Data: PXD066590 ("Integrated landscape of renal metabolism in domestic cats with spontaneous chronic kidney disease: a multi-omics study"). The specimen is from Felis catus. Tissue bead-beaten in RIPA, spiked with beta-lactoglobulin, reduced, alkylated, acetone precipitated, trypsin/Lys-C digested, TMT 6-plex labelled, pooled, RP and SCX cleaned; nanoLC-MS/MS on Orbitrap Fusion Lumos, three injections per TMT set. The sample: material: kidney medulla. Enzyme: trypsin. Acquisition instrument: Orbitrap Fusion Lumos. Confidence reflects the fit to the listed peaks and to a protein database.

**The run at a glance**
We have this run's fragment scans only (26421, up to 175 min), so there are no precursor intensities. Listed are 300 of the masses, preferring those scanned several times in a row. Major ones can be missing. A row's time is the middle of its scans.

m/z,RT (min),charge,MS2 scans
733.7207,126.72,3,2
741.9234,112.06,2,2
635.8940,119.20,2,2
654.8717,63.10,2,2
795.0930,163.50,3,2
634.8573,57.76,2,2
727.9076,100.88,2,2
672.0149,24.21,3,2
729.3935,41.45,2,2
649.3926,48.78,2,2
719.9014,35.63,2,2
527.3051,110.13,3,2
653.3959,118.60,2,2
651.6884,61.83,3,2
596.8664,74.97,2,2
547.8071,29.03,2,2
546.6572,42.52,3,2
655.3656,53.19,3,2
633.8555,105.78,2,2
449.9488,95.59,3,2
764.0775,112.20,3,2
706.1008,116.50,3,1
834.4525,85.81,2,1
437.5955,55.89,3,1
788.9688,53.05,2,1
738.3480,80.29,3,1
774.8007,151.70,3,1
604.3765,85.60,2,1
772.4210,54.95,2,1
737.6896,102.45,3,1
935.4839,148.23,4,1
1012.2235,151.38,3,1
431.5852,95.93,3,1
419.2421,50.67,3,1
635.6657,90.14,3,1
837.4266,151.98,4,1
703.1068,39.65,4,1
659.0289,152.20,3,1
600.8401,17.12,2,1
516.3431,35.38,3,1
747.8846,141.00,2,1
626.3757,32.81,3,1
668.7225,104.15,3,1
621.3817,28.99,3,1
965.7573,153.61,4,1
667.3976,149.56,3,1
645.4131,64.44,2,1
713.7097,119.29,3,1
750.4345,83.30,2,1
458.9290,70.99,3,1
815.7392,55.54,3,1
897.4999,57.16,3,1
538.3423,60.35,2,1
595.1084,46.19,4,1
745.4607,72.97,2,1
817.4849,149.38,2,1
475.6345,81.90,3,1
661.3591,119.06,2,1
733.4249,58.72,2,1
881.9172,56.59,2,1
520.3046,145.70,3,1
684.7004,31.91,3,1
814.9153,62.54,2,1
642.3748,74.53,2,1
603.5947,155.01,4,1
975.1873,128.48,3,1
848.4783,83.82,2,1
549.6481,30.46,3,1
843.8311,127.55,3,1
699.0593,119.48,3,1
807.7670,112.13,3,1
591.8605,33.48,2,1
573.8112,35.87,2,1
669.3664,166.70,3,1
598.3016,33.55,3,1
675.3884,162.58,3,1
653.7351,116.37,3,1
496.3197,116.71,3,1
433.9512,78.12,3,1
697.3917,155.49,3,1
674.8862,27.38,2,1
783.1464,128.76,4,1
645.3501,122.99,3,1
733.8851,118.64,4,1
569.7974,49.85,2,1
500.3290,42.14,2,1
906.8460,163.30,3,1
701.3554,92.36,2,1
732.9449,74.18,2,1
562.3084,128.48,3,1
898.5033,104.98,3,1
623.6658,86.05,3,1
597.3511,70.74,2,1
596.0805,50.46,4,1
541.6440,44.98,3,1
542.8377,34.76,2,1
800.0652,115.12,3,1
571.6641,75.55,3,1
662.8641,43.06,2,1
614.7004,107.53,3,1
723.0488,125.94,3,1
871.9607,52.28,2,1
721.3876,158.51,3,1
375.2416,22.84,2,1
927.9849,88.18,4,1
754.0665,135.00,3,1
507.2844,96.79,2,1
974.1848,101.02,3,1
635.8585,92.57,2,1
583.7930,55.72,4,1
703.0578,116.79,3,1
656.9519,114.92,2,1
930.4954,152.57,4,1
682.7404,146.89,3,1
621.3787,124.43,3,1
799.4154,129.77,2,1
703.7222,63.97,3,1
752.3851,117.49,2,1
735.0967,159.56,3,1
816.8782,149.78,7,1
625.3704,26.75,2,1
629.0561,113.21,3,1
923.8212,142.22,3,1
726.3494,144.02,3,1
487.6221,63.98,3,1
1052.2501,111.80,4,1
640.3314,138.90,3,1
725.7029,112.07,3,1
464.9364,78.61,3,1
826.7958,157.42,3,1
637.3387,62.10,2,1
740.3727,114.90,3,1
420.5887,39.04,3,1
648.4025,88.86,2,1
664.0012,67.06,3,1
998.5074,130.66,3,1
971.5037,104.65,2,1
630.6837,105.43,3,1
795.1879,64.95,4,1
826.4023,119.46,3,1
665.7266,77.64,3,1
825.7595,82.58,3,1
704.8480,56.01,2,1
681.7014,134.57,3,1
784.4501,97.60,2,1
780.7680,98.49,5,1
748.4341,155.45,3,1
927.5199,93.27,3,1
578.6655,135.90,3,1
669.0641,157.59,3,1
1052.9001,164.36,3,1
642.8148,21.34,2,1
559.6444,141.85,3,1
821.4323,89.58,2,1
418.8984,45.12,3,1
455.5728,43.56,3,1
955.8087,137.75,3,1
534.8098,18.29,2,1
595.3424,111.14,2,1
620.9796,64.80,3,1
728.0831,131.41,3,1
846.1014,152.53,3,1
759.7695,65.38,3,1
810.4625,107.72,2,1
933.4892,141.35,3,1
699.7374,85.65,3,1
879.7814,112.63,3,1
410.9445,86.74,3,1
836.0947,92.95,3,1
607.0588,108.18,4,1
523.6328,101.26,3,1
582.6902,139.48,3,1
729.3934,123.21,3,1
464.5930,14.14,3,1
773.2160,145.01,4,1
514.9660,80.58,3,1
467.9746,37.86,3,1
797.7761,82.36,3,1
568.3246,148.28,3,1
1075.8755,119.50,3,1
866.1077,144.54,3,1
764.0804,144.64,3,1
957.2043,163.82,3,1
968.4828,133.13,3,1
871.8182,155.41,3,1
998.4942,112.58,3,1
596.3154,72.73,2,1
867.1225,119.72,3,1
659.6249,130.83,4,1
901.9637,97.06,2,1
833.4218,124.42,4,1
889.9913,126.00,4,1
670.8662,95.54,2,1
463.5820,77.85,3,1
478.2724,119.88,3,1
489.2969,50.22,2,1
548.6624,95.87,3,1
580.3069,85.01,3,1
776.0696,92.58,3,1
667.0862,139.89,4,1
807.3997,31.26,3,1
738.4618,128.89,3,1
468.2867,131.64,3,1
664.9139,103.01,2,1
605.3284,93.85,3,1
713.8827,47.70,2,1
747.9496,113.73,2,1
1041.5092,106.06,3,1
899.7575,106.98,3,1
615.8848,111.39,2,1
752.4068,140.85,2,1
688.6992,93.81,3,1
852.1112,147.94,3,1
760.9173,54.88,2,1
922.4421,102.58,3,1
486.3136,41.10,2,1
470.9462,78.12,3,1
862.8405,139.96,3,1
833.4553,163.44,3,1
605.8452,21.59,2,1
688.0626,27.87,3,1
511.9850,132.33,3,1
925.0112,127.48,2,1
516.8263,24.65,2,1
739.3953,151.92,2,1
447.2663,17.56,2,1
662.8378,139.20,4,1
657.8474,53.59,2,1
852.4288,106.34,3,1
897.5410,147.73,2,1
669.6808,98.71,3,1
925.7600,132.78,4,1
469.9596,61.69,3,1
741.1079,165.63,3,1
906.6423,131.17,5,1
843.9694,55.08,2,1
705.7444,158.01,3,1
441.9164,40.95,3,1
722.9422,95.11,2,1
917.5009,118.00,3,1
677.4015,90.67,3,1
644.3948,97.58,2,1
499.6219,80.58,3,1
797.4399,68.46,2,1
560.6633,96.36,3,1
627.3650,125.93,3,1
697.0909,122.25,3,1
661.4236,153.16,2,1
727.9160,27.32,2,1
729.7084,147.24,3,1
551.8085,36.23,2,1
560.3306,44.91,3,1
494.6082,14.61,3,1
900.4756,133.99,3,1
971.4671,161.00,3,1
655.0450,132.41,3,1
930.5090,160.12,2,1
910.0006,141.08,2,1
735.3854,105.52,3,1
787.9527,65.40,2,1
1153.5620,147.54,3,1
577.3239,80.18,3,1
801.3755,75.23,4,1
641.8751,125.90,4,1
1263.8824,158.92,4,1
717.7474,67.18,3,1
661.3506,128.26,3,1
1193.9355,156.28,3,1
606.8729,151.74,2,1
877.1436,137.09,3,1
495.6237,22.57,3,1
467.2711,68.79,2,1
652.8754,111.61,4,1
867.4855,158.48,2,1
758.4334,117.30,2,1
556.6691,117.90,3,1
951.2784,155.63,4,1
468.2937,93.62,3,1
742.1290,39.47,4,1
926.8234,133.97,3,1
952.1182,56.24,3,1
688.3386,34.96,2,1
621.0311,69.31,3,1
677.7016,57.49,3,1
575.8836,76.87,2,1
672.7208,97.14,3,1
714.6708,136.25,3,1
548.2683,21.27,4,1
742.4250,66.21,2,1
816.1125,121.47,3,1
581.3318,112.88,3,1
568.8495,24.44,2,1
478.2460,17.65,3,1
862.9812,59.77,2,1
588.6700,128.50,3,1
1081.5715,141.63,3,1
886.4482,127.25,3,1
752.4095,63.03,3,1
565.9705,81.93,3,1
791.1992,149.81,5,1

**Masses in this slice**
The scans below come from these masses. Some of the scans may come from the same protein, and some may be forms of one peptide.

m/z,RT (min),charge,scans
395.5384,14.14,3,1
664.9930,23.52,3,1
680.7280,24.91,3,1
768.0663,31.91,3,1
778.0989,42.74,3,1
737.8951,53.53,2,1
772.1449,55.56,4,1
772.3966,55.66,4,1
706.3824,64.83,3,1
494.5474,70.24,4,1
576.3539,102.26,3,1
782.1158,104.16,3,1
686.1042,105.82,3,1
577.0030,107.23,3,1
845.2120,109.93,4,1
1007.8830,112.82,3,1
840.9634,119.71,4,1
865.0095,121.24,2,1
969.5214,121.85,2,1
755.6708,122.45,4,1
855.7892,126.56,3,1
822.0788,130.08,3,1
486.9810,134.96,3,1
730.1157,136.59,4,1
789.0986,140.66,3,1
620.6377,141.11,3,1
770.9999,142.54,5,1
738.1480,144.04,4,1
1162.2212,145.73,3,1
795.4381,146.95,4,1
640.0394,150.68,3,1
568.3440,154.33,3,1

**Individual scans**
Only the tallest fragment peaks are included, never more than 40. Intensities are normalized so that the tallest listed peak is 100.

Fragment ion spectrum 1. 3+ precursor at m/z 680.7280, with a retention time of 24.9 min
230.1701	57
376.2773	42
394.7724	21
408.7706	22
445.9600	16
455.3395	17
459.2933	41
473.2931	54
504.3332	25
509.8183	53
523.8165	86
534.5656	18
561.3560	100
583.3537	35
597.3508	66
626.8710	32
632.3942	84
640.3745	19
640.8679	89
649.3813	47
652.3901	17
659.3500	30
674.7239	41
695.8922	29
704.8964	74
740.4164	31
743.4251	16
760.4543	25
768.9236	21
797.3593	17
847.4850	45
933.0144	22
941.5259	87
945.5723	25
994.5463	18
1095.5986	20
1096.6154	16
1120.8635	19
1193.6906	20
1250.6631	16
Top candidate: [TMT6plex]-K[TMT6plex]TQETFSQAGQK[TMT6plex] [99%]
From: TPD52 like 2 (TPD52L2, A0ABI7WT49)
Fragment annotation: y1+ at 376.2773, y2+ at 504.3332, y3+ at 561.3560, y4+ at 632.3942, y5+ at 760.4543, y6+ at 847.4850, y7+ at 994.5463, y8+ at 1095.5986, b3++ at 408.7706, b4+ at 945.5723, b4++ at 473.2931, b5++ at 523.8165, b6+ at 1193.6906, b6++ at 597.3508, b7++ at 640.8679, b8++ at 704.8964, b9++ at 740.4164, b10++ at 768.9236, y5-NH3+ at 743.4251, b8-H2O++ at 695.8922, parent-H2O+++ at 674.7239, cleaved tag at 230.1701

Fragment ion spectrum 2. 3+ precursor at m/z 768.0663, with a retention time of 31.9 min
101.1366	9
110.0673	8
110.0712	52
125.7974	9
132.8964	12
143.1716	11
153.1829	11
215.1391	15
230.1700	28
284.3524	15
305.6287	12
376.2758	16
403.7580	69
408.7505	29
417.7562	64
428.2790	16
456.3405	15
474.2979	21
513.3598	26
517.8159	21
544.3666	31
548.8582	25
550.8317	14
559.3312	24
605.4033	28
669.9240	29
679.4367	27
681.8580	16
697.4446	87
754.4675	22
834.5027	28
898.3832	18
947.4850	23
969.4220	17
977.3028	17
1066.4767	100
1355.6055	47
Top candidate: [TMT6plex]-LLGPSHISTTPASSSNSSSSR [90%]
From: Calponin-homology (CH) domain-containing protein (SMTN, A0ABI7ZSC8)
Fragment annotation: y9+ at 898.3832, y10+ at 969.4220, y11+ at 1066.4767, y14+ at 1355.6055, b2+ at 456.3405, b3+ at 513.3598, b5+ at 697.4446, b6+ at 834.5027, b6++ at 417.7562, b7++ at 474.2979, b8++ at 517.8159, b5-H2O+ at 679.4367, b6-H2O++ at 408.7505, b9-H2O++ at 559.3312, imm(H) at 110.0712, cleaved tag at 230.1700

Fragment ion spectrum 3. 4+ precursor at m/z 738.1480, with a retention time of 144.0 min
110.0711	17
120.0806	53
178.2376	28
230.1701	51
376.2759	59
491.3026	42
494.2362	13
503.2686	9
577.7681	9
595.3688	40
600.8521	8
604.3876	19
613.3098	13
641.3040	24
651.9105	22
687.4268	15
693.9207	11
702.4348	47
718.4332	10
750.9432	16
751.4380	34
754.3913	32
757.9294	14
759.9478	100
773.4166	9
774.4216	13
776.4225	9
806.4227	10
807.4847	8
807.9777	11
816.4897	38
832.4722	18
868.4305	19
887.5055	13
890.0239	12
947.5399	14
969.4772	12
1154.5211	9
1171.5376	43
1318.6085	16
Top candidate: LNEHFLNTSDFLDTIK[TMT6plex]NNLDK[TMT6plex] [99%]
From: Isocitrate dehydrogenase [NADP] (IDH2, A0ABI7YM89)
Fragment annotation: y1+ at 376.2759, y2+ at 491.3026, y3+ at 604.3876, y4+ at 718.4332, y5+ at 832.4722, y6++ at 595.3688, y7++ at 651.9105, y8++ at 702.4348, y9++ at 759.9478, y10++ at 816.4897, y11++ at 890.0239, y12++ at 947.5399, b4+ at 494.2362, b5+ at 641.3040, b6+ at 754.3913, b7+ at 868.4305, b8+ at 969.4772, b10+ at 1171.5376, b11+ at 1318.6085, y8-NH3++ at 693.9207, y9-H2O++ at 750.9432, y9-NH3++ at 751.4380, y10-H2O++ at 807.4847, y10-NH3++ at 807.9777, b10-NH3+ at 1154.5211, a5+ at 613.3098, internal DTIK[TMT6plex] at 687.4268, imm(H) at 110.0711, imm(F) at 120.0806, cleaved tag at 230.1701

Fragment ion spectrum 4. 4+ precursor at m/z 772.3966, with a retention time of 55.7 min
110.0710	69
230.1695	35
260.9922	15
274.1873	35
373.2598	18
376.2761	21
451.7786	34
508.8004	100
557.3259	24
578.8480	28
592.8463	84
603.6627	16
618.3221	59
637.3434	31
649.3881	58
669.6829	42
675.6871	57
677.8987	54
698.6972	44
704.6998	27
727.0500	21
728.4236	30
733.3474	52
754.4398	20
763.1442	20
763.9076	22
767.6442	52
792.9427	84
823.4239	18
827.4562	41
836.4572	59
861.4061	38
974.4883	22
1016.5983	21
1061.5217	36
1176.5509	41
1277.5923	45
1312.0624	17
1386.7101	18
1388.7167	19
Top candidate: [TMT6plex]-K[TMT6plex]WENPALGTESHTDSLQN[Deamidated]GSAEVR isolated at M+1 [90%]
From: LIM zinc-binding domain-containing protein (LIMA1, A0ABI8ABU0)
Fragment annotation: y2+ at 274.1873, y6+ at 618.3221, y7+ at 733.3474, y8+ at 861.4061, y9+ at 974.4883, y10+ at 1061.5217, y11+ at 1176.5509, y12+ at 1277.5923, b3++ at 451.7786, b4+ at 1016.5983, b4++ at 508.8004, b5++ at 557.3259, b6++ at 592.8463, b7++ at 649.3881, b8++ at 677.8987, b9++ at 728.4236, b10++ at 792.9427, b11++ at 836.4572, b12+++ at 603.6627, b13+++ at 637.3434, b14+++ at 675.6871, b15+++ at 704.6998, b18+++ at 823.4239, b11-H2O++ at 827.4562, parent-H2O++++ at 767.6442, imm(H) at 110.0710, cleaved tag at 230.1695

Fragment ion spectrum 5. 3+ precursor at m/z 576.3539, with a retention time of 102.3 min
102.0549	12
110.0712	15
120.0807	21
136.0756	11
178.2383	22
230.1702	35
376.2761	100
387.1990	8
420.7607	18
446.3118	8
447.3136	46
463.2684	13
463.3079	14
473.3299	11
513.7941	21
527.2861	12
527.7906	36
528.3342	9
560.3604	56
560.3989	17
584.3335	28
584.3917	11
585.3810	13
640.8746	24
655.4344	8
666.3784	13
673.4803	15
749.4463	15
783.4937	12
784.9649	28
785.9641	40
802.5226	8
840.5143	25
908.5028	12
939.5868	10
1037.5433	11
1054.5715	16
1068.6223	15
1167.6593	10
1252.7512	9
Top candidate: [TMT6plex]-ARPELEELLAK[TMT6plex] [85%]
From: Mitochondrial ribosomal protein L48 (A0ABI8A5X3)
Fragment annotation: y1+ at 376.2761, y2+ at 447.3136, y3+ at 560.3989, y4+ at 673.4803, y5+ at 802.5226, b6++ at 463.2684, b7+ at 1054.5715, b7++ at 527.7906, b8+ at 1167.6593, b8++ at 584.3335, b9++ at 640.8746, b4-NH3+ at 666.3784, b6-NH3+ at 908.5028, b7-NH3+ at 1037.5433, imm(E) at 102.0549, cleaved tag at 230.1702

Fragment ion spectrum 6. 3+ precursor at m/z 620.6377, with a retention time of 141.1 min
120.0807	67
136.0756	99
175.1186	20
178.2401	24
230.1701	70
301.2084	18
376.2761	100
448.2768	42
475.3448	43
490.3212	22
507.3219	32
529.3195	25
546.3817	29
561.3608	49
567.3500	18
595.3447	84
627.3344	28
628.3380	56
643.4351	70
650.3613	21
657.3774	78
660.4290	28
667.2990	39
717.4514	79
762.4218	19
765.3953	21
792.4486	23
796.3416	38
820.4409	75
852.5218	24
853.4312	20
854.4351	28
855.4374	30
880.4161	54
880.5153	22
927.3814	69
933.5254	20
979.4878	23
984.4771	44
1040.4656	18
Top candidate: [TMT6plex]-ALDQYLMEFNAC[Carbamidomethyl]R [99%]
From: MACPF domain-containing protein (C8A, A0ABI8A625)
Fragment annotation: y1+ at 175.1186, y5+ at 667.2990, y6+ at 796.3416, y7+ at 927.3814, y8+ at 1040.4656, b1+ at 301.2084, b3+ at 529.3195, b4+ at 657.3774, b5+ at 820.4409, b6+ at 933.5254, a5+ at 792.4486, imm(F) at 120.0807, imm(Y) at 136.0756, cleaved tag at 230.1701
Apparently also in the isolation window: [TMT6plex]-FIAVGYVDDTQFVR/3 at m/z 620.34, with b2+ at 490.3212, b3+ at 561.3608, y5+ at 650.3613, b4+ at 660.4290, b5+ at 717.4514, y6+ at 765.3953, y7+ at 880.4161, b6+ at 880.5153, y8+ at 979.4878

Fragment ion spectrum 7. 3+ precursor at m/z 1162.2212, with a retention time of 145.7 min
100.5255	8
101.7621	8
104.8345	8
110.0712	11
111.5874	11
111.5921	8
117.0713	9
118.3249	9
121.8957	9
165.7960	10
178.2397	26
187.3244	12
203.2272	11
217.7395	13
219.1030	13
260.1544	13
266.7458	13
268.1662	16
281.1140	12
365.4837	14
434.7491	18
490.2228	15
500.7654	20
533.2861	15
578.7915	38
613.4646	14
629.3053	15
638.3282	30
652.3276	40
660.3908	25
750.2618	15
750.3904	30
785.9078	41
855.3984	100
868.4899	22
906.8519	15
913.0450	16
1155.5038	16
Top candidate: [TMT6plex]-GPIYHAC[Carbamidomethyl]QFPVALLEAC[Carbamidomethyl]SGVDDPEFGYSR [90%]
From: Sodium/potassium-transporting ATPase subunit beta-3 (FGF2, A0ABI7XL41)
Fragment annotation: y5+ at 629.3053, y7+ at 855.3984, b4+ at 660.3908, b6+ at 868.4899, b6++ at 434.7491, b8++ at 578.7915, b9++ at 652.3276, b11++ at 750.3904, b12++ at 785.9078, internal PVA at 268.1662, imm(H) at 110.0712

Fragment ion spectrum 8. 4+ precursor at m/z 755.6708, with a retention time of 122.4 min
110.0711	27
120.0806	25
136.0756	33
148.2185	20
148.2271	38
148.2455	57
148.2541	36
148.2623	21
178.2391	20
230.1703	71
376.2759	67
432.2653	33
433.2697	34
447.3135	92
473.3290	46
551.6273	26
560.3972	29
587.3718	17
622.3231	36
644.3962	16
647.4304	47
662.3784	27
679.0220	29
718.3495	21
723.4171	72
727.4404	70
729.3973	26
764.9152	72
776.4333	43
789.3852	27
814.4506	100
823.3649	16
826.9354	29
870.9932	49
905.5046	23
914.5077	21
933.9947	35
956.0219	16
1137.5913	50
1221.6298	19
Top candidate: [TMT6plex]-ETEEAPVK[TMT6plex]DAVLSTETDVSLAK[TMT6plex] [99%]
From: Microtubule-associated protein (MAP4, A0ABI8AQJ9)
Fragment annotation: y1+ at 376.2759, y2+ at 447.3135, y3+ at 560.3972, y4+ at 647.4304, b4+ at 718.3495, b5+ at 789.3852, b9++ at 729.3973, b10++ at 764.9152, b11++ at 814.4506, b12++ at 870.9932, b13++ at 914.5077, b17++ at 1137.5913, b13-H2O++ at 905.5046, b14-H2O++ at 956.0219, b19-H2O++ at 1221.6298, a2+ at 432.2653, cleaved tag at 230.1703

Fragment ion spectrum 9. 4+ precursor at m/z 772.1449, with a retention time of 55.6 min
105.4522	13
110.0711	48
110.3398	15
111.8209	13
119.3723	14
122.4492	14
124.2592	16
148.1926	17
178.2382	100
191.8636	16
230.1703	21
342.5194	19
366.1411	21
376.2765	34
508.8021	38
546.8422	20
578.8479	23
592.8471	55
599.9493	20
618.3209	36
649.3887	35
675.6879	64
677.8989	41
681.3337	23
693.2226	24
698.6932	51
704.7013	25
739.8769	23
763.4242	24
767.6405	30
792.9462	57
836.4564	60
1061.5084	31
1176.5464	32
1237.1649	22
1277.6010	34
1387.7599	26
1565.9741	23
Top candidate: [TMT6plex]-K[TMT6plex]WENPALGTESHTDSLQN[Deamidated]GSAEVR [90%]
From: LIM zinc-binding domain-containing protein (LIMA1, A0ABI8ABU0)
Fragment annotation: y6+ at 618.3209, y11+ at 1176.5464, y12+ at 1277.6010, b4++ at 508.8021, b6++ at 592.8471, b7++ at 649.3887, b8++ at 677.8989, b10++ at 792.9462, b11++ at 836.4564, b14+++ at 675.6879, b15+++ at 704.7013, parent-H2O++++ at 767.6405, imm(H) at 110.0711, cleaved tag at 230.1703

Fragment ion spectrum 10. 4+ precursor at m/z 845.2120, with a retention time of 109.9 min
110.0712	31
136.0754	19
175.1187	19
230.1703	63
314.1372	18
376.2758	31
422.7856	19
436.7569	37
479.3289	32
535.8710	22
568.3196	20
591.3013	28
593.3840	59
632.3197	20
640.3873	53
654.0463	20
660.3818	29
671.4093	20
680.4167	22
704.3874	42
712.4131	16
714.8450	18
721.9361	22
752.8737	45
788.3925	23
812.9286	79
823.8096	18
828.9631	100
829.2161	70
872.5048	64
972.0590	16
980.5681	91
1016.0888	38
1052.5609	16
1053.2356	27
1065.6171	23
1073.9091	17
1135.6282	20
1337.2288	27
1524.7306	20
Top candidate: [TMT6plex]-DM[Oxidation]VLPTDTEVAPAK[TMT6plex]DAIPFK[TMT6plex]ETER isolated at M+1 [90%]
From: Microtubule-associated protein (MAP4, A0ABI8AQJ9)
Fragment annotation: y1+ at 175.1187, y7+ at 1135.6282, y7++ at 568.3196, y9++ at 660.3818, y13++ at 980.5681, y13+++ at 654.0463, y14++ at 1016.0888, y15++ at 1065.6171, y20++ at 1337.2288, b3+ at 591.3013, b4+ at 704.3874, y13-NH3++ at 972.0590, b4-CH4SO+ at 640.3873, parent-CH4SO++++ at 828.9631, internal PTD at 314.1372, cleaved tag at 230.1703, parent-CH4SO++++ iso1 at 829.2161

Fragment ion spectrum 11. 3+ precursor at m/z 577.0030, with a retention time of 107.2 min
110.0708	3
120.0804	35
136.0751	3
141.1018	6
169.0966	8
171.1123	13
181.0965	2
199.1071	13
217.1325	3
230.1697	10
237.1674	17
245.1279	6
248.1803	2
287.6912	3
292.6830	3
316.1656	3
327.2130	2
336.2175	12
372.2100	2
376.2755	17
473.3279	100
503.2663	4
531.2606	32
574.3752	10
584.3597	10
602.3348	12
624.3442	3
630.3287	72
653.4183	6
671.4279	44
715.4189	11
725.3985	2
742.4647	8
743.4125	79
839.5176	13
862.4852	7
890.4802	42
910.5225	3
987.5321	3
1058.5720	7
Top candidate: [TMT6plex]-DGEVIFPAPTPK[TMT6plex] [99%]
From: proton-translocating NAD(P)(+) transhydrogenase (NNT, A0ABI7ZK95)
Fragment annotation: y1+ at 376.2755, y2+ at 473.3279, y2++ at 237.1674, y3+ at 574.3752, y3++ at 287.6912, y4+ at 671.4279, y4++ at 336.2175, y5+ at 742.4647, y6+ at 839.5176, b3+ at 531.2606, b4+ at 630.3287, b5+ at 743.4125, b6+ at 890.4802, b7+ at 987.5321, b8+ at 1058.5720, y4-H2O+ at 653.4183, y4-H2O++ at 327.2130, b5-H2O+ at 725.3985, a3+ at 503.2663, a4+ at 602.3348, a5+ at 715.4189, a6+ at 862.4852, internal PA-CO at 141.1018, internal PA at 169.0966, internal PT-CO at 171.1123, internal PT-H2O at 181.0965, internal PT at 199.1071, internal FP-CO at 217.1325, internal FP at 245.1279, internal FPA at 316.1656, imm(F) at 120.0804, cleaved tag at 230.1697

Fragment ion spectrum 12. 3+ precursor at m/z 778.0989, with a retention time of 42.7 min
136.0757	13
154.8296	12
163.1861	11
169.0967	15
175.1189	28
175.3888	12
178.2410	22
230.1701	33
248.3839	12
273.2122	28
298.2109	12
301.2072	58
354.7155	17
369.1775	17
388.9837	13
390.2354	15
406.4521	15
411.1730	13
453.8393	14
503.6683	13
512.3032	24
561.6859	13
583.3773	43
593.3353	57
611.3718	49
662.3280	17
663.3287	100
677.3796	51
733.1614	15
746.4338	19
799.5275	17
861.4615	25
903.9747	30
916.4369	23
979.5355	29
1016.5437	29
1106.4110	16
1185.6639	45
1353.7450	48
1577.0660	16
Top candidate: [TMT6plex]-APNVPAAEPAPEC[Carbamidomethyl]PK[TMT6plex]GIR [90%]
From: Adenylate kinase 2, mitochondrial (AK2, A0ABI8AP21)
Fragment annotation: y1+ at 175.1189, y5+ at 799.5275, y8+ at 1185.6639, y8++ at 593.3353, y10+ at 1353.7450, y10++ at 677.3796, y14++ at 861.4615, y17++ at 1016.5437, b1+ at 301.2072, b3+ at 512.3032, b4+ at 611.3718, b8+ at 979.5355, a1+ at 273.2122, a4+ at 583.3773, internal PA at 169.0967, internal PAAE at 369.1775, cleaved tag at 230.1701

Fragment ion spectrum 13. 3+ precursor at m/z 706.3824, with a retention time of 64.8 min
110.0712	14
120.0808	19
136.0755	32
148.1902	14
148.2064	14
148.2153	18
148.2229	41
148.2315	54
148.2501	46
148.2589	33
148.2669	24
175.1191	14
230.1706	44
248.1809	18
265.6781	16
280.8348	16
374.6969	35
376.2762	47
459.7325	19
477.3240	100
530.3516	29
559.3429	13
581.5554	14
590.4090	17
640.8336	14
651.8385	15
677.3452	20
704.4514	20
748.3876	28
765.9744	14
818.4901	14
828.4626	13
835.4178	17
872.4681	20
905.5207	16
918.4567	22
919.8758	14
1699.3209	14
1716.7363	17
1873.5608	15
Top candidate: [TMT6plex]-M[Oxidation]ATQASTLYSNNITK[TMT6plex] [99%]
From: proton-translocating NAD(P)(+) transhydrogenase (NNT, A0ABI7ZK95)
Fragment annotation: y1+ at 376.2762, y2+ at 477.3240, y3+ at 590.4090, y4+ at 704.4514, y5+ at 818.4901, y6+ at 905.5207, b4+ at 677.3452, b5+ at 748.3876, b6+ at 835.4178, b7-CH4SO+ at 872.4681, b7-H2O+ at 918.4567, imm(Y) at 136.0755, cleaved tag at 230.1706

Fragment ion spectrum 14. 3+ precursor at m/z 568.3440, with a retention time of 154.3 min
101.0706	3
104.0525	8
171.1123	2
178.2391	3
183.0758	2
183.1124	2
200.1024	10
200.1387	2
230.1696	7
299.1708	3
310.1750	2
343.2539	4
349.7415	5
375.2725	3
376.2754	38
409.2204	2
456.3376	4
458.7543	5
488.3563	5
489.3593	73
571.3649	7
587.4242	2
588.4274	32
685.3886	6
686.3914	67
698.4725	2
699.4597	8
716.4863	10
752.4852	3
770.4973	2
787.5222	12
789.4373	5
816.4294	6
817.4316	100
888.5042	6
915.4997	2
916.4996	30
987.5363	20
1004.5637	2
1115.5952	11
Top candidate: [TMT6plex]-LIDDMVAQVLK[TMT6plex] [99%]
From: Isocitrate dehydrogenase [NADP] (IDH2, A0ABI7YM89)
Fragment annotation: y1+ at 376.2754, y2+ at 489.3593, y3+ at 588.4274, y4+ at 716.4863, y5+ at 787.5222, b1+ at 343.2539, b2+ at 456.3376, b3+ at 571.3649, b4+ at 686.3914, b5+ at 817.4316, b6+ at 916.4996, b7+ at 987.5363, b8+ at 1115.5952, y4-H2O+ at 698.4725, y4-NH3+ at 699.4597, y5-NH3+ at 770.4973, a5+ at 789.4373, a6+ at 888.5042, internal VA at 171.1123, internal AQ at 200.1024, internal VAQ at 299.1708, imm(Q) at 101.0706, imm(M) at 104.0525, cleaved tag at 230.1696

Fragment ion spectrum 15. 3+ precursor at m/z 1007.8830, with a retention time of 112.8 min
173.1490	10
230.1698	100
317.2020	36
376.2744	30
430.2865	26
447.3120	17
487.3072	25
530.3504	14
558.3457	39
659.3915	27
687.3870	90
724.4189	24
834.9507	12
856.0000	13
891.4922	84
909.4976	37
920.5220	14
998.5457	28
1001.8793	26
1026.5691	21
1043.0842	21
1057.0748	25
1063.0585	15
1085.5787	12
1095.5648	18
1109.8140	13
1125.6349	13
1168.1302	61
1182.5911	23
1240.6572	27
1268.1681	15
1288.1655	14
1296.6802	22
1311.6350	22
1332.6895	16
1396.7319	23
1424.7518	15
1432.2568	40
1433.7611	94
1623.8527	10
Top candidate: [TMT6plex]-SLGAEPLEVDLK[TMT6plex]ESGEGQGGYAK[TMT6plex] [99%]
From: proton-translocating NAD(P)(+) transhydrogenase (NNT, A0ABI7ZK95)
Fragment annotation: y1+ at 376.2744, y2+ at 447.3120, y5+ at 724.4189, y7+ at 909.4976, y9+ at 1095.5648, y10+ at 1182.5911, y11+ at 1311.6350, y12++ at 834.9507, y13++ at 891.4922, y15++ at 998.5457, y16++ at 1063.0585, y18++ at 1168.1302, y20++ at 1268.1681, y21++ at 1296.6802, b1+ at 317.2020, b2+ at 430.2865, b3+ at 487.3072, b4+ at 558.3457, b5+ at 687.3870, b8+ at 1026.5691, b9+ at 1125.6349, b10+ at 1240.6572, b12++ at 856.0000, b13++ at 920.5220, b16++ at 1057.0748, b17++ at 1085.5787, b21++ at 1288.1655, a4+ at 530.3504, a5+ at 659.3915, parent-H2O+++ at 1001.8793, cleaved tag at 230.1698

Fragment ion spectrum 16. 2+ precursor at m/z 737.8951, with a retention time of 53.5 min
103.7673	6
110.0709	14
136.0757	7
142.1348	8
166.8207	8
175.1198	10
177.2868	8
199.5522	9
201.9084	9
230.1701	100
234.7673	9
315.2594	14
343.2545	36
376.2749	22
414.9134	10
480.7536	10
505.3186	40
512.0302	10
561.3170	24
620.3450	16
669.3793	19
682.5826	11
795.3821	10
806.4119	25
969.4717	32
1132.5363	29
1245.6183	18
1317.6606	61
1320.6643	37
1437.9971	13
Top candidate: [TMT6plex]-LYYGEDEK[TMT6plex] [99%]
From: MACPF domain-containing protein (C8A, A0ABI8A625)
Fragment annotation: y1+ at 376.2749, y2+ at 505.3186, y3+ at 620.3450, y5+ at 806.4119, y6+ at 969.4717, y7+ at 1132.5363, b1+ at 343.2545, b3+ at 669.3793, a1+ at 315.2594, imm(Y) at 136.0757, cleaved tag at 230.1701

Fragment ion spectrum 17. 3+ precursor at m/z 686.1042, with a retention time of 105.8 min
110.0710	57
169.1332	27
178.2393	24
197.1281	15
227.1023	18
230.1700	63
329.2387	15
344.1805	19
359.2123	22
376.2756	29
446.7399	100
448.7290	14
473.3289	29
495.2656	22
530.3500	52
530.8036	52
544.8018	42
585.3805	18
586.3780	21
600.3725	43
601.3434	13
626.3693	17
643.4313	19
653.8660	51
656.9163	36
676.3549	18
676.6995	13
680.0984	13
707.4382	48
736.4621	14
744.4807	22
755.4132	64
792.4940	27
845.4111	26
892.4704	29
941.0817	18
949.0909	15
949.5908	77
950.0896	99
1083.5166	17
Top candidate: [TMT6plex]-ELIQK[TMT6plex]ELTIGPK[TMT6plex] [99%]
From: Protein S100 (S100A6, A0ABI7WQN5)
Fragment annotation: y1+ at 376.2756, y2+ at 473.3289, y3+ at 530.3500, y4+ at 643.4313, y5+ at 744.4807, y9++ at 736.4621, b1+ at 359.2123, b3+ at 585.3805, b6++ at 600.3725, b7++ at 656.9163, b8++ at 707.4382, b10++ at 792.4940, parent-H2O+++ at 680.0984, internal ELT at 344.1805, cleaved tag at 230.1700

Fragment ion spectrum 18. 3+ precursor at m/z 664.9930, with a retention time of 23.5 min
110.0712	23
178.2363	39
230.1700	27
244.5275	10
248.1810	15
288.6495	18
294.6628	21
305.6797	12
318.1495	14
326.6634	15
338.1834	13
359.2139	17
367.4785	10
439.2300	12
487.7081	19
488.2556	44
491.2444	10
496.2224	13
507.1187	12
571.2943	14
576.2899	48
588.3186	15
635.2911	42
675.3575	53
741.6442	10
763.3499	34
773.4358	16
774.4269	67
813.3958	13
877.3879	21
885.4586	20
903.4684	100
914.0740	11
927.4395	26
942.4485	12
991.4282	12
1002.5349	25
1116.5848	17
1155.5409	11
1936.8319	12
Top candidate: [TMT6plex]-EEM[Oxidation]QNNVEVVHTYR [99%]
From: N-myc downstream-regulated gene 1 protein (NDRG1, A0ABI7WCY6)
Fragment annotation: y2+ at 338.1834, y3+ at 439.2300, y4+ at 576.2899, y4++ at 288.6495, y5+ at 675.3575, y6+ at 774.4269, y7+ at 903.4684, y8+ at 1002.5349, y9+ at 1116.5848, b1+ at 359.2139, b2+ at 488.2556, b3+ at 635.2911, b4+ at 763.3499, b5+ at 877.3879, b6+ at 991.4282, y7-H2O+ at 885.4586, b3-CH4SO+ at 571.2943, b5-CH4SO+ at 813.3958, b6-CH4SO+ at 927.4395, b8-CH4SO+ at 1155.5409, imm(H) at 110.0712, cleaved tag at 230.1700

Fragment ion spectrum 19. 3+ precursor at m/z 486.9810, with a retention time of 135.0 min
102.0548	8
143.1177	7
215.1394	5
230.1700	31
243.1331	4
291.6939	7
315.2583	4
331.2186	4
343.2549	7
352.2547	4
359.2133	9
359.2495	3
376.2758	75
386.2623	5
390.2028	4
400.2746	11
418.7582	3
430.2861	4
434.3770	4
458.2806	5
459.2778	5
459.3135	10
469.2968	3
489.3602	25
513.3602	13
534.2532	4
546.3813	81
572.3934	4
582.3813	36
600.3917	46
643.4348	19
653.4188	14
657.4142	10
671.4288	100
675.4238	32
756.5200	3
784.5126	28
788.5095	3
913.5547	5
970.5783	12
Top candidate: [TMT6plex]-LGLSALEGLK[TMT6plex] [99%]
From: TPD52 like 2 (TPD52L2, A0ABI7WT49)
Fragment annotation: y1+ at 376.2758, y2+ at 489.3602, y3+ at 546.3813, y4+ at 675.4238, y5+ at 788.5095, b1+ at 343.2549, b2+ at 400.2746, b3+ at 513.3602, b4+ at 600.3917, b5+ at 671.4288, b6+ at 784.5126, b7+ at 913.5547, b8+ at 970.5783, y1-NH3+ at 359.2495, y4-H2O+ at 657.4142, b4-H2O+ at 582.3813, b5-H2O+ at 653.4188, a1+ at 315.2583, a4+ at 572.3934, a5+ at 643.4348, a6+ at 756.5200, internal LE-CO at 215.1394, internal LE at 243.1331, imm(E) at 102.0548, cleaved tag at 230.1700

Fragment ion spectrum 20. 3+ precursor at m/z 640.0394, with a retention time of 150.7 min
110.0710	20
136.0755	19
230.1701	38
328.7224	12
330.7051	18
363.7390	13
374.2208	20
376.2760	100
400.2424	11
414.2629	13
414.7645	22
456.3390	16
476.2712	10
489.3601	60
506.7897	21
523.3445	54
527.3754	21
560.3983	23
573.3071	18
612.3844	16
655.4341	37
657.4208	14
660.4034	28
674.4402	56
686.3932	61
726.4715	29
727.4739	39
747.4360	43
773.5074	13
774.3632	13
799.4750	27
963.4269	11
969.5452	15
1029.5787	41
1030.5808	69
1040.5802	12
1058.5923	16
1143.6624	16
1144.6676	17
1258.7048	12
Top candidate: [TMT6plex]-VDELITSAISHFK[TMT6plex] [99%]
From: Interferon induced protein with tetratricopeptide repeats 5 (IFIT5, A0ABI7WJU7)
Fragment annotation: y1+ at 376.2760, y2+ at 523.3445, y3+ at 660.4034, y3++ at 330.7051, y4+ at 747.4360, y4++ at 374.2208, b3+ at 573.3071, b4+ at 686.3932, b5+ at 799.4750, b8+ at 1058.5923, b10+ at 1258.7048, b7-H2O+ at 969.5452, b8-H2O+ at 1040.5802, imm(H) at 110.0710, cleaved tag at 230.1701
Apparently also in the isolation window: [TMT6plex]-ILAQATSDLVNAIK[TMT6plex]/3 at m/z 639.06, with b2+ at 456.3390, y2+ at 489.3601, b3+ at 527.3754, y3+ at 560.3983, b4+ at 655.4341, y4+ at 674.4402, b5+ at 726.4715, y5+ at 773.5074, b8+ at 1029.5787

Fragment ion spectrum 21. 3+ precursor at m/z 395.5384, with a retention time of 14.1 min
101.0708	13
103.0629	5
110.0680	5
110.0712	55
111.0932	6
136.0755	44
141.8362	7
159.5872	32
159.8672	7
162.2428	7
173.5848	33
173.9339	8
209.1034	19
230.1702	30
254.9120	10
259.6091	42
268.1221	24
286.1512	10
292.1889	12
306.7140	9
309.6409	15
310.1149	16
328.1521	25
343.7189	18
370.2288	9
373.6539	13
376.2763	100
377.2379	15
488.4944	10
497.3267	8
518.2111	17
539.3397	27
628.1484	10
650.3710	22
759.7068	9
Top candidate: HAHGDQYK[TMT6plex] [99%]
From: Isocitrate dehydrogenase [NADP] (IDH2, A0ABI7YM89)
Fragment annotation: y1+ at 376.2763, y2+ at 539.3397, b2+ at 209.1034, b3++ at 173.5848, b5+ at 518.2111, b5++ at 259.6091, y3-NH3+ at 650.3710, b3-H2O+ at 328.1521, internal HGD at 310.1149, imm(Q) at 101.0708, imm(H) at 110.0712, imm(Y) at 136.0755, cleaved tag at 230.1702

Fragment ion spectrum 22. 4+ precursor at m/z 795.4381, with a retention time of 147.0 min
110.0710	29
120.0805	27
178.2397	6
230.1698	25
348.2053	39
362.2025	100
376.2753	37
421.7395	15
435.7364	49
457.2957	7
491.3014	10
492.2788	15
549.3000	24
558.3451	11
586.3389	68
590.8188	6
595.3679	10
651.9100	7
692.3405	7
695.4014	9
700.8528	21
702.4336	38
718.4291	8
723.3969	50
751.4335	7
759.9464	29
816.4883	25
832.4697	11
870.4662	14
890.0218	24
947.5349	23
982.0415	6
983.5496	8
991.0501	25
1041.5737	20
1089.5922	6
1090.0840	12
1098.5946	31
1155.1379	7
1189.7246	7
Compared with scan 3, this peptide measures about 229.16 Da heavier. The peaks in common include scan 3's y5+, y6++, y7++, y8++, y9++, y10++, y11++ and y12++. Shifted by that mass: scan 3's b4+ to 723.3969, b5+ to 870.4662, b6+ to 983.5496.
Top candidate: [TMT6plex]-LNEHFLNTSDFLDTIK[TMT6plex]NNLDK[TMT6plex] [99%]
From: Isocitrate dehydrogenase [NADP] (IDH2, A0ABI7YM89)
Fragment annotation: y1+ at 376.2753, y2+ at 491.3014, y4+ at 718.4291, y5+ at 832.4697, y6+ at 1189.7246, y6++ at 595.3679, y7++ at 651.9100, y8++ at 702.4336, y9++ at 759.9464, y10++ at 816.4883, y11++ at 890.0218, y12++ at 947.5349, y13++ at 991.0501, y14++ at 1041.5737, y15++ at 1098.5946, y16++ at 1155.1379, b2+ at 457.2957, b3+ at 586.3389, b4+ at 723.3969, b4++ at 362.2025, b5+ at 870.4662, b5++ at 435.7364, b6+ at 983.5496, b6++ at 492.2788, b7++ at 549.3000, b10++ at 700.8528, y9-NH3++ at 751.4335, y13-H2O++ at 982.0415, y15-H2O++ at 1089.5922, y15-NH3++ at 1090.0840, b8-H2O++ at 590.8188, b10-NH3++ at 692.3405, a3+ at 558.3451, a4+ at 695.4014, imm(H) at 110.0710, imm(F) at 120.0805, cleaved tag at 230.1698

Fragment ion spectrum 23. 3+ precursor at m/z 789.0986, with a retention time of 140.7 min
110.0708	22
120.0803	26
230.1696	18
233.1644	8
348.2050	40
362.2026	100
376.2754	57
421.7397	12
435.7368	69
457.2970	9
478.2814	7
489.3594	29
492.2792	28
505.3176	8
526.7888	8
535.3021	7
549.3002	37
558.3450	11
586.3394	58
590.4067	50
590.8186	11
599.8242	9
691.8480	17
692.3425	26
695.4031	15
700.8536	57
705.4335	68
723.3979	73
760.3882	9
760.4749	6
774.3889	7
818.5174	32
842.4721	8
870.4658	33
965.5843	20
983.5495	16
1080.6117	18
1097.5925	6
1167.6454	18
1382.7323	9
Against scan 22, this peptide measures about 813.45 Da lighter. Shared peaks include that scan's b4++, b5+, b5++, b6+, b6++, b7++, b10++ and y1+.
Top candidate: [TMT6plex]-LNEHFLNTSDFLDTIK[TMT6plex] [99%]
From: Isocitrate dehydrogenase [NADP] (IDH2, A0ABI7YM89)
Fragment annotation: y1+ at 376.2754, y2+ at 489.3594, y3+ at 590.4067, y4+ at 705.4335, y5+ at 818.5174, y6+ at 965.5843, y7+ at 1080.6117, y8+ at 1167.6454, y10+ at 1382.7323, b2+ at 457.2970, b3+ at 586.3394, b4+ at 723.3979, b4++ at 362.2026, b5+ at 870.4658, b5++ at 435.7368, b6+ at 983.5495, b6++ at 492.2792, b7+ at 1097.5925, b7++ at 549.3002, b8++ at 599.8242, b10++ at 700.8536, b11++ at 774.3889, b8-H2O++ at 590.8186, b10-H2O++ at 691.8480, b10-NH3++ at 692.3425, a3+ at 558.3450, a4+ at 695.4031, a5+ at 842.4721, imm(H) at 110.0708, imm(F) at 120.0803, cleaved tag at 230.1696

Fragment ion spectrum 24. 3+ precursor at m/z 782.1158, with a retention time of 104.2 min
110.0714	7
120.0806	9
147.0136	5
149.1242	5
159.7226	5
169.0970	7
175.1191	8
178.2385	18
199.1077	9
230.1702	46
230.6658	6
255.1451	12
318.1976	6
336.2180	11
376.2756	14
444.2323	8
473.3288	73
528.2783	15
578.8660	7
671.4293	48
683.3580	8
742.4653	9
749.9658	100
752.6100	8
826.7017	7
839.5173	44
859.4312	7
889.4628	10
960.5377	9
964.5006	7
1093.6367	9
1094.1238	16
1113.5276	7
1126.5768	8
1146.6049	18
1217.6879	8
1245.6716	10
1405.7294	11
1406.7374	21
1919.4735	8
Compared with scan 11, this peptide measures about 615.34 Da heavier. Shared peaks include scan 11's y1+, y2+, y4+, y4++, y5+ and y6+. Shifted by that mass: scan 11's b3+ to 1146.6049 (b9+ here), b4+ to 1245.6716 (b10+ here).
Top candidate: GTVVMK[TMT6plex]DGEVIFPAPTPK[TMT6plex] [99%]
From: proton-translocating NAD(P)(+) transhydrogenase (NNT, A0ABI7ZK95)
Fragment annotation: y1+ at 376.2756, y2+ at 473.3288, y4+ at 671.4293, y4++ at 336.2180, y5+ at 742.4653, y6+ at 839.5173, y16++ at 1093.6367, b7+ at 960.5377, b9+ at 1146.6049, b10+ at 1245.6716, imm(F) at 120.0806, cleaved tag at 230.1702

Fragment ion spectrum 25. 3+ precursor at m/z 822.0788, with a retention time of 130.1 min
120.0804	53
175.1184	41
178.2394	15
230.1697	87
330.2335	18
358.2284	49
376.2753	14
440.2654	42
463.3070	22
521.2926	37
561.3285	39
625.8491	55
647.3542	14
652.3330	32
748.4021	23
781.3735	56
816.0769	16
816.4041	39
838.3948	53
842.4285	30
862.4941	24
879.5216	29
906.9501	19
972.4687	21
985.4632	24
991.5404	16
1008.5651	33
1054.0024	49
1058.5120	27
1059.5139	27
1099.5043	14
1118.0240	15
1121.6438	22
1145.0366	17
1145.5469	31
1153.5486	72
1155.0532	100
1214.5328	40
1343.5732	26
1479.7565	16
Top candidate: [TMT6plex]-QYMEGFNDELEAFK[TMT6plex]ER [99%]
From: Hsp90 co-chaperone Cdc37 (CDC37, A0ABI8AJE7)
Fragment annotation: y1+ at 175.1184, y5+ at 879.5216, y5++ at 440.2654, y6+ at 1008.5651, y7+ at 1121.6438, y7++ at 561.3285, y8++ at 625.8491, y10+ at 1479.7565, y12++ at 842.4285, y13++ at 906.9501, y14++ at 972.4687, y15++ at 1054.0024, b1+ at 358.2284, b2+ at 521.2926, b3+ at 652.3330, b4+ at 781.3735, b5+ at 838.3948, b6+ at 985.4632, b7+ at 1099.5043, b8+ at 1214.5328, b9+ at 1343.5732, b15++ at 1145.5469, y5-NH3+ at 862.4941, y6-NH3+ at 991.5404, a1+ at 330.2335, parent-H2O+++ at 816.0769, parent-NH3+++ at 816.4041, imm(F) at 120.0804, cleaved tag at 230.1697

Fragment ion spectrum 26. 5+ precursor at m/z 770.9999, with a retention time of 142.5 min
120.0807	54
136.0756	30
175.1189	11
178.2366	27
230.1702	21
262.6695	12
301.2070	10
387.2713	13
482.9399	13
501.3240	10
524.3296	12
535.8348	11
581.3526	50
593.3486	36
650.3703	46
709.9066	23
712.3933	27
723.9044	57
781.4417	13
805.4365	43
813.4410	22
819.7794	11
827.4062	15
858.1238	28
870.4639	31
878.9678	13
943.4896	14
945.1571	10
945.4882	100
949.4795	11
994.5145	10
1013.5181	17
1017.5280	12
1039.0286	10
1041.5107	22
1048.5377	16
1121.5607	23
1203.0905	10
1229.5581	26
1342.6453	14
Top candidate: [TMT6plex]-AISPDK[TMT6plex]DNFYFEVK[TMT6plex]DDFDFGTMGHVIR [99%]
From: proton-translocating NAD(P)(+) transhydrogenase (NNT, A0ABI7ZK95)
Fragment annotation: y1+ at 175.1189, y3+ at 387.2713, y4+ at 524.3296, y4++ at 262.6695, y5+ at 581.3526, y6+ at 712.3933, y7+ at 813.4410, y8+ at 870.4639, y9+ at 1017.5280, y17++ at 1121.5607, y18++ at 1203.0905, b1+ at 301.2070, b3+ at 501.3240, b6++ at 535.8348, b7++ at 593.3486, b8++ at 650.3703, b9++ at 723.9044, b10++ at 805.4365, b11++ at 878.9678, b12++ at 943.4896, b14+++ at 781.4417, b15+++ at 819.7794, b16+++ at 858.1238, b18+++ at 945.4882, b19+++ at 994.5145, b20+++ at 1013.5181, y16-H2O++ at 1039.0286, imm(F) at 120.0807, imm(Y) at 136.0756, cleaved tag at 230.1702

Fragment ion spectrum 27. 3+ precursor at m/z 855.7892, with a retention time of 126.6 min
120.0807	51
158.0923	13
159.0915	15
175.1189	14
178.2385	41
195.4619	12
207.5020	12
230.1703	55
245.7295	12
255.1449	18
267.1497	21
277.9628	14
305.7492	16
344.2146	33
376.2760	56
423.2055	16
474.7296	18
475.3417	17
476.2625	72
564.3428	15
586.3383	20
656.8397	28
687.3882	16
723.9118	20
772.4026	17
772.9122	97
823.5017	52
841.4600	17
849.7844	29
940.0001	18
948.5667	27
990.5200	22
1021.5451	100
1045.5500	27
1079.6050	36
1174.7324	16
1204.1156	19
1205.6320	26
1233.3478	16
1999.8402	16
Top candidate: [TMT6plex]-NLETPQC[Carbamidomethyl]K[TMT6plex]N[Deamidated]GFLLDGFPR [90%]
From: Adenylate kinase 2, mitochondrial (AK2, A0ABI8AP21)
Fragment annotation: y1+ at 175.1189, y4+ at 476.2625, y9+ at 1021.5451, y14++ at 940.0001, y15++ at 990.5200, b1+ at 344.2146, b3+ at 586.3383, b4+ at 687.3882, b9++ at 772.9122, b14++ at 1045.5500, y1-NH3+ at 158.0923, y2-NH3+ at 255.1449, parent-H2O+++ at 849.7844, imm(F) at 120.0807, cleaved tag at 230.1703

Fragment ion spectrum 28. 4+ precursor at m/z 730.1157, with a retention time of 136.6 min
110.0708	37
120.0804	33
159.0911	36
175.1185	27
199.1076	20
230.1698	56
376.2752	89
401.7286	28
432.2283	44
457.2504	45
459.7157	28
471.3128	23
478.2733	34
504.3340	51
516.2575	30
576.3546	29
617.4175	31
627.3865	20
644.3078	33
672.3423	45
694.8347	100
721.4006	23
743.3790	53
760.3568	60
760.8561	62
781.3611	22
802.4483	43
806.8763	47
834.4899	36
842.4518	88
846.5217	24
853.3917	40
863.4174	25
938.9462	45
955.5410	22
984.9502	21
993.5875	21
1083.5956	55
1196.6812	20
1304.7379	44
Top candidate: [TMT6plex]-SDPDHHIIEDMWLGVTVASQGPAGR [99%]
From: Integrin subunit alpha 3 (ITGA3, A0ABI7Z194)
Fragment annotation: y1+ at 175.1185, y5+ at 457.2504, y7+ at 672.3423, y8+ at 743.3790, y9+ at 842.4518, b2+ at 432.2283, b4+ at 644.3078, b5+ at 781.3611, b6++ at 459.7157, b7++ at 516.2575, b10++ at 694.8347, b11++ at 760.3568, b12++ at 853.3917, imm(H) at 110.0708, imm(W) at 159.0911, cleaved tag at 230.1698, b11++ iso1 at 760.8561

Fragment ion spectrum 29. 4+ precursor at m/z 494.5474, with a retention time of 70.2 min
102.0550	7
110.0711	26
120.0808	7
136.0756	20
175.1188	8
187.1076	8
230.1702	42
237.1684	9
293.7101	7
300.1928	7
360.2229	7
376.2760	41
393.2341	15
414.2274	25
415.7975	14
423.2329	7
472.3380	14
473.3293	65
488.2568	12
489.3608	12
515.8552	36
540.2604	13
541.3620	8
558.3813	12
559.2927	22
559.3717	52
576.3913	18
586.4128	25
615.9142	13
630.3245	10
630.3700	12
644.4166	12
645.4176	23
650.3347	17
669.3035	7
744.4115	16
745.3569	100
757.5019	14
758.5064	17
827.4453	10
Top candidate: [TMT6plex]-EEAADLSSLK[TMT6plex]PK[TMT6plex] [99%]
From: Peroxiredoxin-like 2A (PRXL2A, A0ABI7Z931)
Fragment annotation: y1+ at 376.2760, y2+ at 473.3293, y2++ at 237.1684, y3++ at 415.7975, y4++ at 472.3380, y5++ at 515.8552, y6++ at 559.3717, y7++ at 615.9142, b2+ at 488.2568, b3+ at 559.2927, b4+ at 630.3245, b5+ at 745.3569, internal SLK[TMT6plex] at 558.3813, internal SSLK[TMT6plex] at 645.4176, imm(E) at 102.0550, cleaved tag at 230.1702

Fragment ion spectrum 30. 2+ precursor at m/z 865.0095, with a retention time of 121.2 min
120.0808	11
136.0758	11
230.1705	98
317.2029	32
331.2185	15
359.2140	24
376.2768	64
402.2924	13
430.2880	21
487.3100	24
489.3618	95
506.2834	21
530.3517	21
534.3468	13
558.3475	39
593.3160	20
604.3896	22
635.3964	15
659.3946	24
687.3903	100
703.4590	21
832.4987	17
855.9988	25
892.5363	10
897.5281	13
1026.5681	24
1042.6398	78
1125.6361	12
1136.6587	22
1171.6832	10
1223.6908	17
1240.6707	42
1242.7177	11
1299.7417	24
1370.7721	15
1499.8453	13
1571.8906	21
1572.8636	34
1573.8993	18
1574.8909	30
Against scan 15, this peptide measures about 1292.62 Da lighter. Shared peaks include scan 15's b2+, b3+, b4+, b5+, b8+, b9+, b10+ and y1+.
Top candidate: [TMT6plex]-SLGAEPLEVDLK[TMT6plex] [99%]
From: proton-translocating NAD(P)(+) transhydrogenase (NNT, A0ABI7ZK95)
Fragment annotation: y1+ at 376.2768, y2+ at 489.3618, y3+ at 604.3896, y4+ at 703.4590, y5+ at 832.4987, y7+ at 1042.6398, y8+ at 1171.6832, y9+ at 1242.7177, y10+ at 1299.7417, b1+ at 317.2029, b2+ at 430.2880, b3+ at 487.3100, b4+ at 558.3475, b5+ at 687.3903, b7+ at 897.5281, b8+ at 1026.5681, b9+ at 1125.6361, b10+ at 1240.6707, a2+ at 402.2924, a4+ at 530.3517, a5+ at 659.3946, cleaved tag at 230.1705

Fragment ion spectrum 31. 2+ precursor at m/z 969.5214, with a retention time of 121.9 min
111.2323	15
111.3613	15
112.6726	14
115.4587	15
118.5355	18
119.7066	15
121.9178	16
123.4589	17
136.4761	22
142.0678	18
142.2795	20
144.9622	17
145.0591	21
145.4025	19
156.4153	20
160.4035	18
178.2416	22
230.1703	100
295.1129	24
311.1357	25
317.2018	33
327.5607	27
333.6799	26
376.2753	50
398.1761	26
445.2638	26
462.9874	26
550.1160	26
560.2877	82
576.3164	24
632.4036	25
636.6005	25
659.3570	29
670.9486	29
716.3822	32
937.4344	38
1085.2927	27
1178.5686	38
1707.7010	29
Top candidate: [TMT6plex]-SQDVGFWEGEVVK[TMT6plex] [99%]
From: LIM zinc-binding domain-containing protein (LIMA1, A0ABI8ABU0)
Fragment annotation: y1+ at 376.2753, b1+ at 317.2018, b2+ at 445.2638, b3+ at 560.2877, b4+ at 659.3570, b5+ at 716.3822, b8+ at 1178.5686, cleaved tag at 230.1703

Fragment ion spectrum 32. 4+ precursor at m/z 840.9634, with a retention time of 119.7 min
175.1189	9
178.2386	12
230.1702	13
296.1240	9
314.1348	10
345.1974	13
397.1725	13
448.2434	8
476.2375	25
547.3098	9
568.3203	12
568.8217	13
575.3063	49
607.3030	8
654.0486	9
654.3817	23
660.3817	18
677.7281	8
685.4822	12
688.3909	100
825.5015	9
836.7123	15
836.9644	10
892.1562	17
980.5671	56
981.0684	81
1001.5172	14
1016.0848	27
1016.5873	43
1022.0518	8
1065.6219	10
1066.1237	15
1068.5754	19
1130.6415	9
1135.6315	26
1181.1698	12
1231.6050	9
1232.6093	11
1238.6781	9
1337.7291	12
Top candidate: [TMT6plex]-DMVLPTDTEVAPAK[TMT6plex]DAIPFK[TMT6plex]ETER [90%]
From: Microtubule-associated protein (MAP4, A0ABI8AQJ9)
Fragment annotation: y1+ at 175.1189, y7+ at 1135.6315, y7++ at 568.3203, y9++ at 660.3817, y13++ at 980.5671, y13+++ at 654.0486, y14++ at 1016.0848, y14+++ at 677.7281, y15++ at 1065.6219, b1+ at 345.1974, b2+ at 476.2375, b3+ at 575.3063, b4+ at 688.3909, b7+ at 1001.5172, b9+ at 1231.6050, a2+ at 448.2434, a3+ at 547.3098, parent-NH3++++ at 836.7123, internal PTD-H2O at 296.1240, internal PTD at 314.1348, internal PAK[TMT6plex]DAI at 825.5015, cleaved tag at 230.1702, y7++ iso1 at 568.8217, parent-NH3++++ iso1 at 836.9644, y13++ iso1 at 981.0684, y14++ iso1 at 1016.5873, y15++ iso1 at 1066.1237, b9+ iso1 at 1232.6093

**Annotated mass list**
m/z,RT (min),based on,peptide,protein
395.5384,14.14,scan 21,HAHGDQYK[TMT6plex],IDH2
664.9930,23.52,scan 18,[TMT6plex]-EEM[Oxidation]QNNVEVVHTYR,NDRG1
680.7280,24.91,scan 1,[TMT6plex]-K[TMT6plex]TQETFSQAGQK[TMT6plex],TPD52L2
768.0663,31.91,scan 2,[TMT6plex]-LLGPSHISTTPASSSNSSSSR,SMTN
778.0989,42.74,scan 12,[TMT6plex]-APNVPAAEPAPEC[Carbamidomethyl]PK[TMT6plex]GIR,AK2
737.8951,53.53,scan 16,[TMT6plex]-LYYGEDEK[TMT6plex],C8A
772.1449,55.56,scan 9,[TMT6plex]-K[TMT6plex]WENPALGTESHTDSLQN[Deamidated]GSAEVR,LIMA1
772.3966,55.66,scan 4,[TMT6plex]-K[TMT6plex]WENPALGTESHTDSLQN[Deamidated]GSAEVR isolated at M+1,LIMA1
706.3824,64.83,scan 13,[TMT6plex]-M[Oxidation]ATQASTLYSNNITK[TMT6plex],NNT
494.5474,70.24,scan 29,[TMT6plex]-EEAADLSSLK[TMT6plex]PK[TMT6plex],PRXL2A
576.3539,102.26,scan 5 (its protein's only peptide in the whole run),[TMT6plex]-ARPELEELLAK[TMT6plex],Mitochondrial ribosomal protein L48 (A0ABI8A5X3) (rests on one peptide)
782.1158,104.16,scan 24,GTVVMK[TMT6plex]DGEVIFPAPTPK[TMT6plex],NNT
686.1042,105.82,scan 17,[TMT6plex]-ELIQK[TMT6plex]ELTIGPK[TMT6plex],S100A6
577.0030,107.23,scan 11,[TMT6plex]-DGEVIFPAPTPK[TMT6plex],NNT
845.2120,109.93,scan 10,[TMT6plex]-DM[Oxidation]VLPTDTEVAPAK[TMT6plex]DAIPFK[TMT6plex]ETER isolated at M+1,MAP4
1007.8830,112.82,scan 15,[TMT6plex]-SLGAEPLEVDLK[TMT6plex]ESGEGQGGYAK[TMT6plex],NNT
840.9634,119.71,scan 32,[TMT6plex]-DMVLPTDTEVAPAK[TMT6plex]DAIPFK[TMT6plex]ETER,MAP4
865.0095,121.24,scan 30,[TMT6plex]-SLGAEPLEVDLK[TMT6plex],NNT
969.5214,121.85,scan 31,[TMT6plex]-SQDVGFWEGEVVK[TMT6plex],LIMA1
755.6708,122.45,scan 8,[TMT6plex]-ETEEAPVK[TMT6plex]DAVLSTETDVSLAK[TMT6plex],MAP4
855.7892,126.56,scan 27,[TMT6plex]-NLETPQC[Carbamidomethyl]K[TMT6plex]N[Deamidated]GFLLDGFPR,AK2
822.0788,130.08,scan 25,[TMT6plex]-QYMEGFNDELEAFK[TMT6plex]ER,CDC37
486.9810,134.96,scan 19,[TMT6plex]-LGLSALEGLK[TMT6plex],TPD52L2
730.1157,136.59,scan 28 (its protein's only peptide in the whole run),[TMT6plex]-SDPDHHIIEDMWLGVTVASQGPAGR,ITGA3 (rests on one peptide)
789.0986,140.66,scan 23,[TMT6plex]-LNEHFLNTSDFLDTIK[TMT6plex],IDH2
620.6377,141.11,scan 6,[TMT6plex]-ALDQYLMEFNAC[Carbamidomethyl]R,C8A
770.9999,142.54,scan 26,[TMT6plex]-AISPDK[TMT6plex]DNFYFEVK[TMT6plex]DDFDFGTMGHVIR,NNT
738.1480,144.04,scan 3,LNEHFLNTSDFLDTIK[TMT6plex]NNLDK[TMT6plex],IDH2
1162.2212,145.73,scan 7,[TMT6plex]-GPIYHAC[Carbamidomethyl]QFPVALLEAC[Carbamidomethyl]SGVDDPEFGYSR,FGF2
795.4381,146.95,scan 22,[TMT6plex]-LNEHFLNTSDFLDTIK[TMT6plex]NNLDK[TMT6plex],IDH2
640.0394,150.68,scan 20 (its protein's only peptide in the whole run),[TMT6plex]-VDELITSAISHFK[TMT6plex],IFIT5 (rests on one peptide)
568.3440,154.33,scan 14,[TMT6plex]-LIDDMVAQVLK[TMT6plex],IDH2

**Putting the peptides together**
- Scans 1 and 19: 2 peptides of TPD52 like 2 (TPD52L2, A0ABI7WT49). These scans cover residues 81-90 and 128-139 of its 220 residues.
- Scans 3, 14, 21, 22 and 23: 4 peptides of Isocitrate dehydrogenase [NADP] (IDH2, A0ABI7YM89). These scans cover residues 173-180, 289-299 and 427-447 of its 452 residues.
- Scans 4, 9 and 31: 2 peptides of LIM zinc-binding domain-containing protein (LIMA1, A0ABI8ABU0). These scans cover residues 95-118 and 746-758 of its 780 residues.
- Scans 6 and 16: 2 peptides of MACPF domain-containing protein (C8A, A0ABI8A625). These scans cover residues 200-207 and 492-504 of its 590 residues.
- Scans 8, 10 and 32: 2 peptides of Microtubule-associated protein (MAP4, A0ABI8AQJ9). These scans cover residues 314-359 of its 2258 residues.
- Scans 11, 13, 15, 24, 26 and 30: 6 peptides of proton-translocating NAD(P)(+) transhydrogenase (NNT, A0ABI7ZK95). These scans cover residues 270-292, 382-396 and 400-444 of its 1088 residues.
- Scans 12 and 27: 2 peptides of Adenylate kinase 2, mitochondrial (AK2, A0ABI8AP21). These scans cover residues 2-19 and 88-105 of its 302 residues.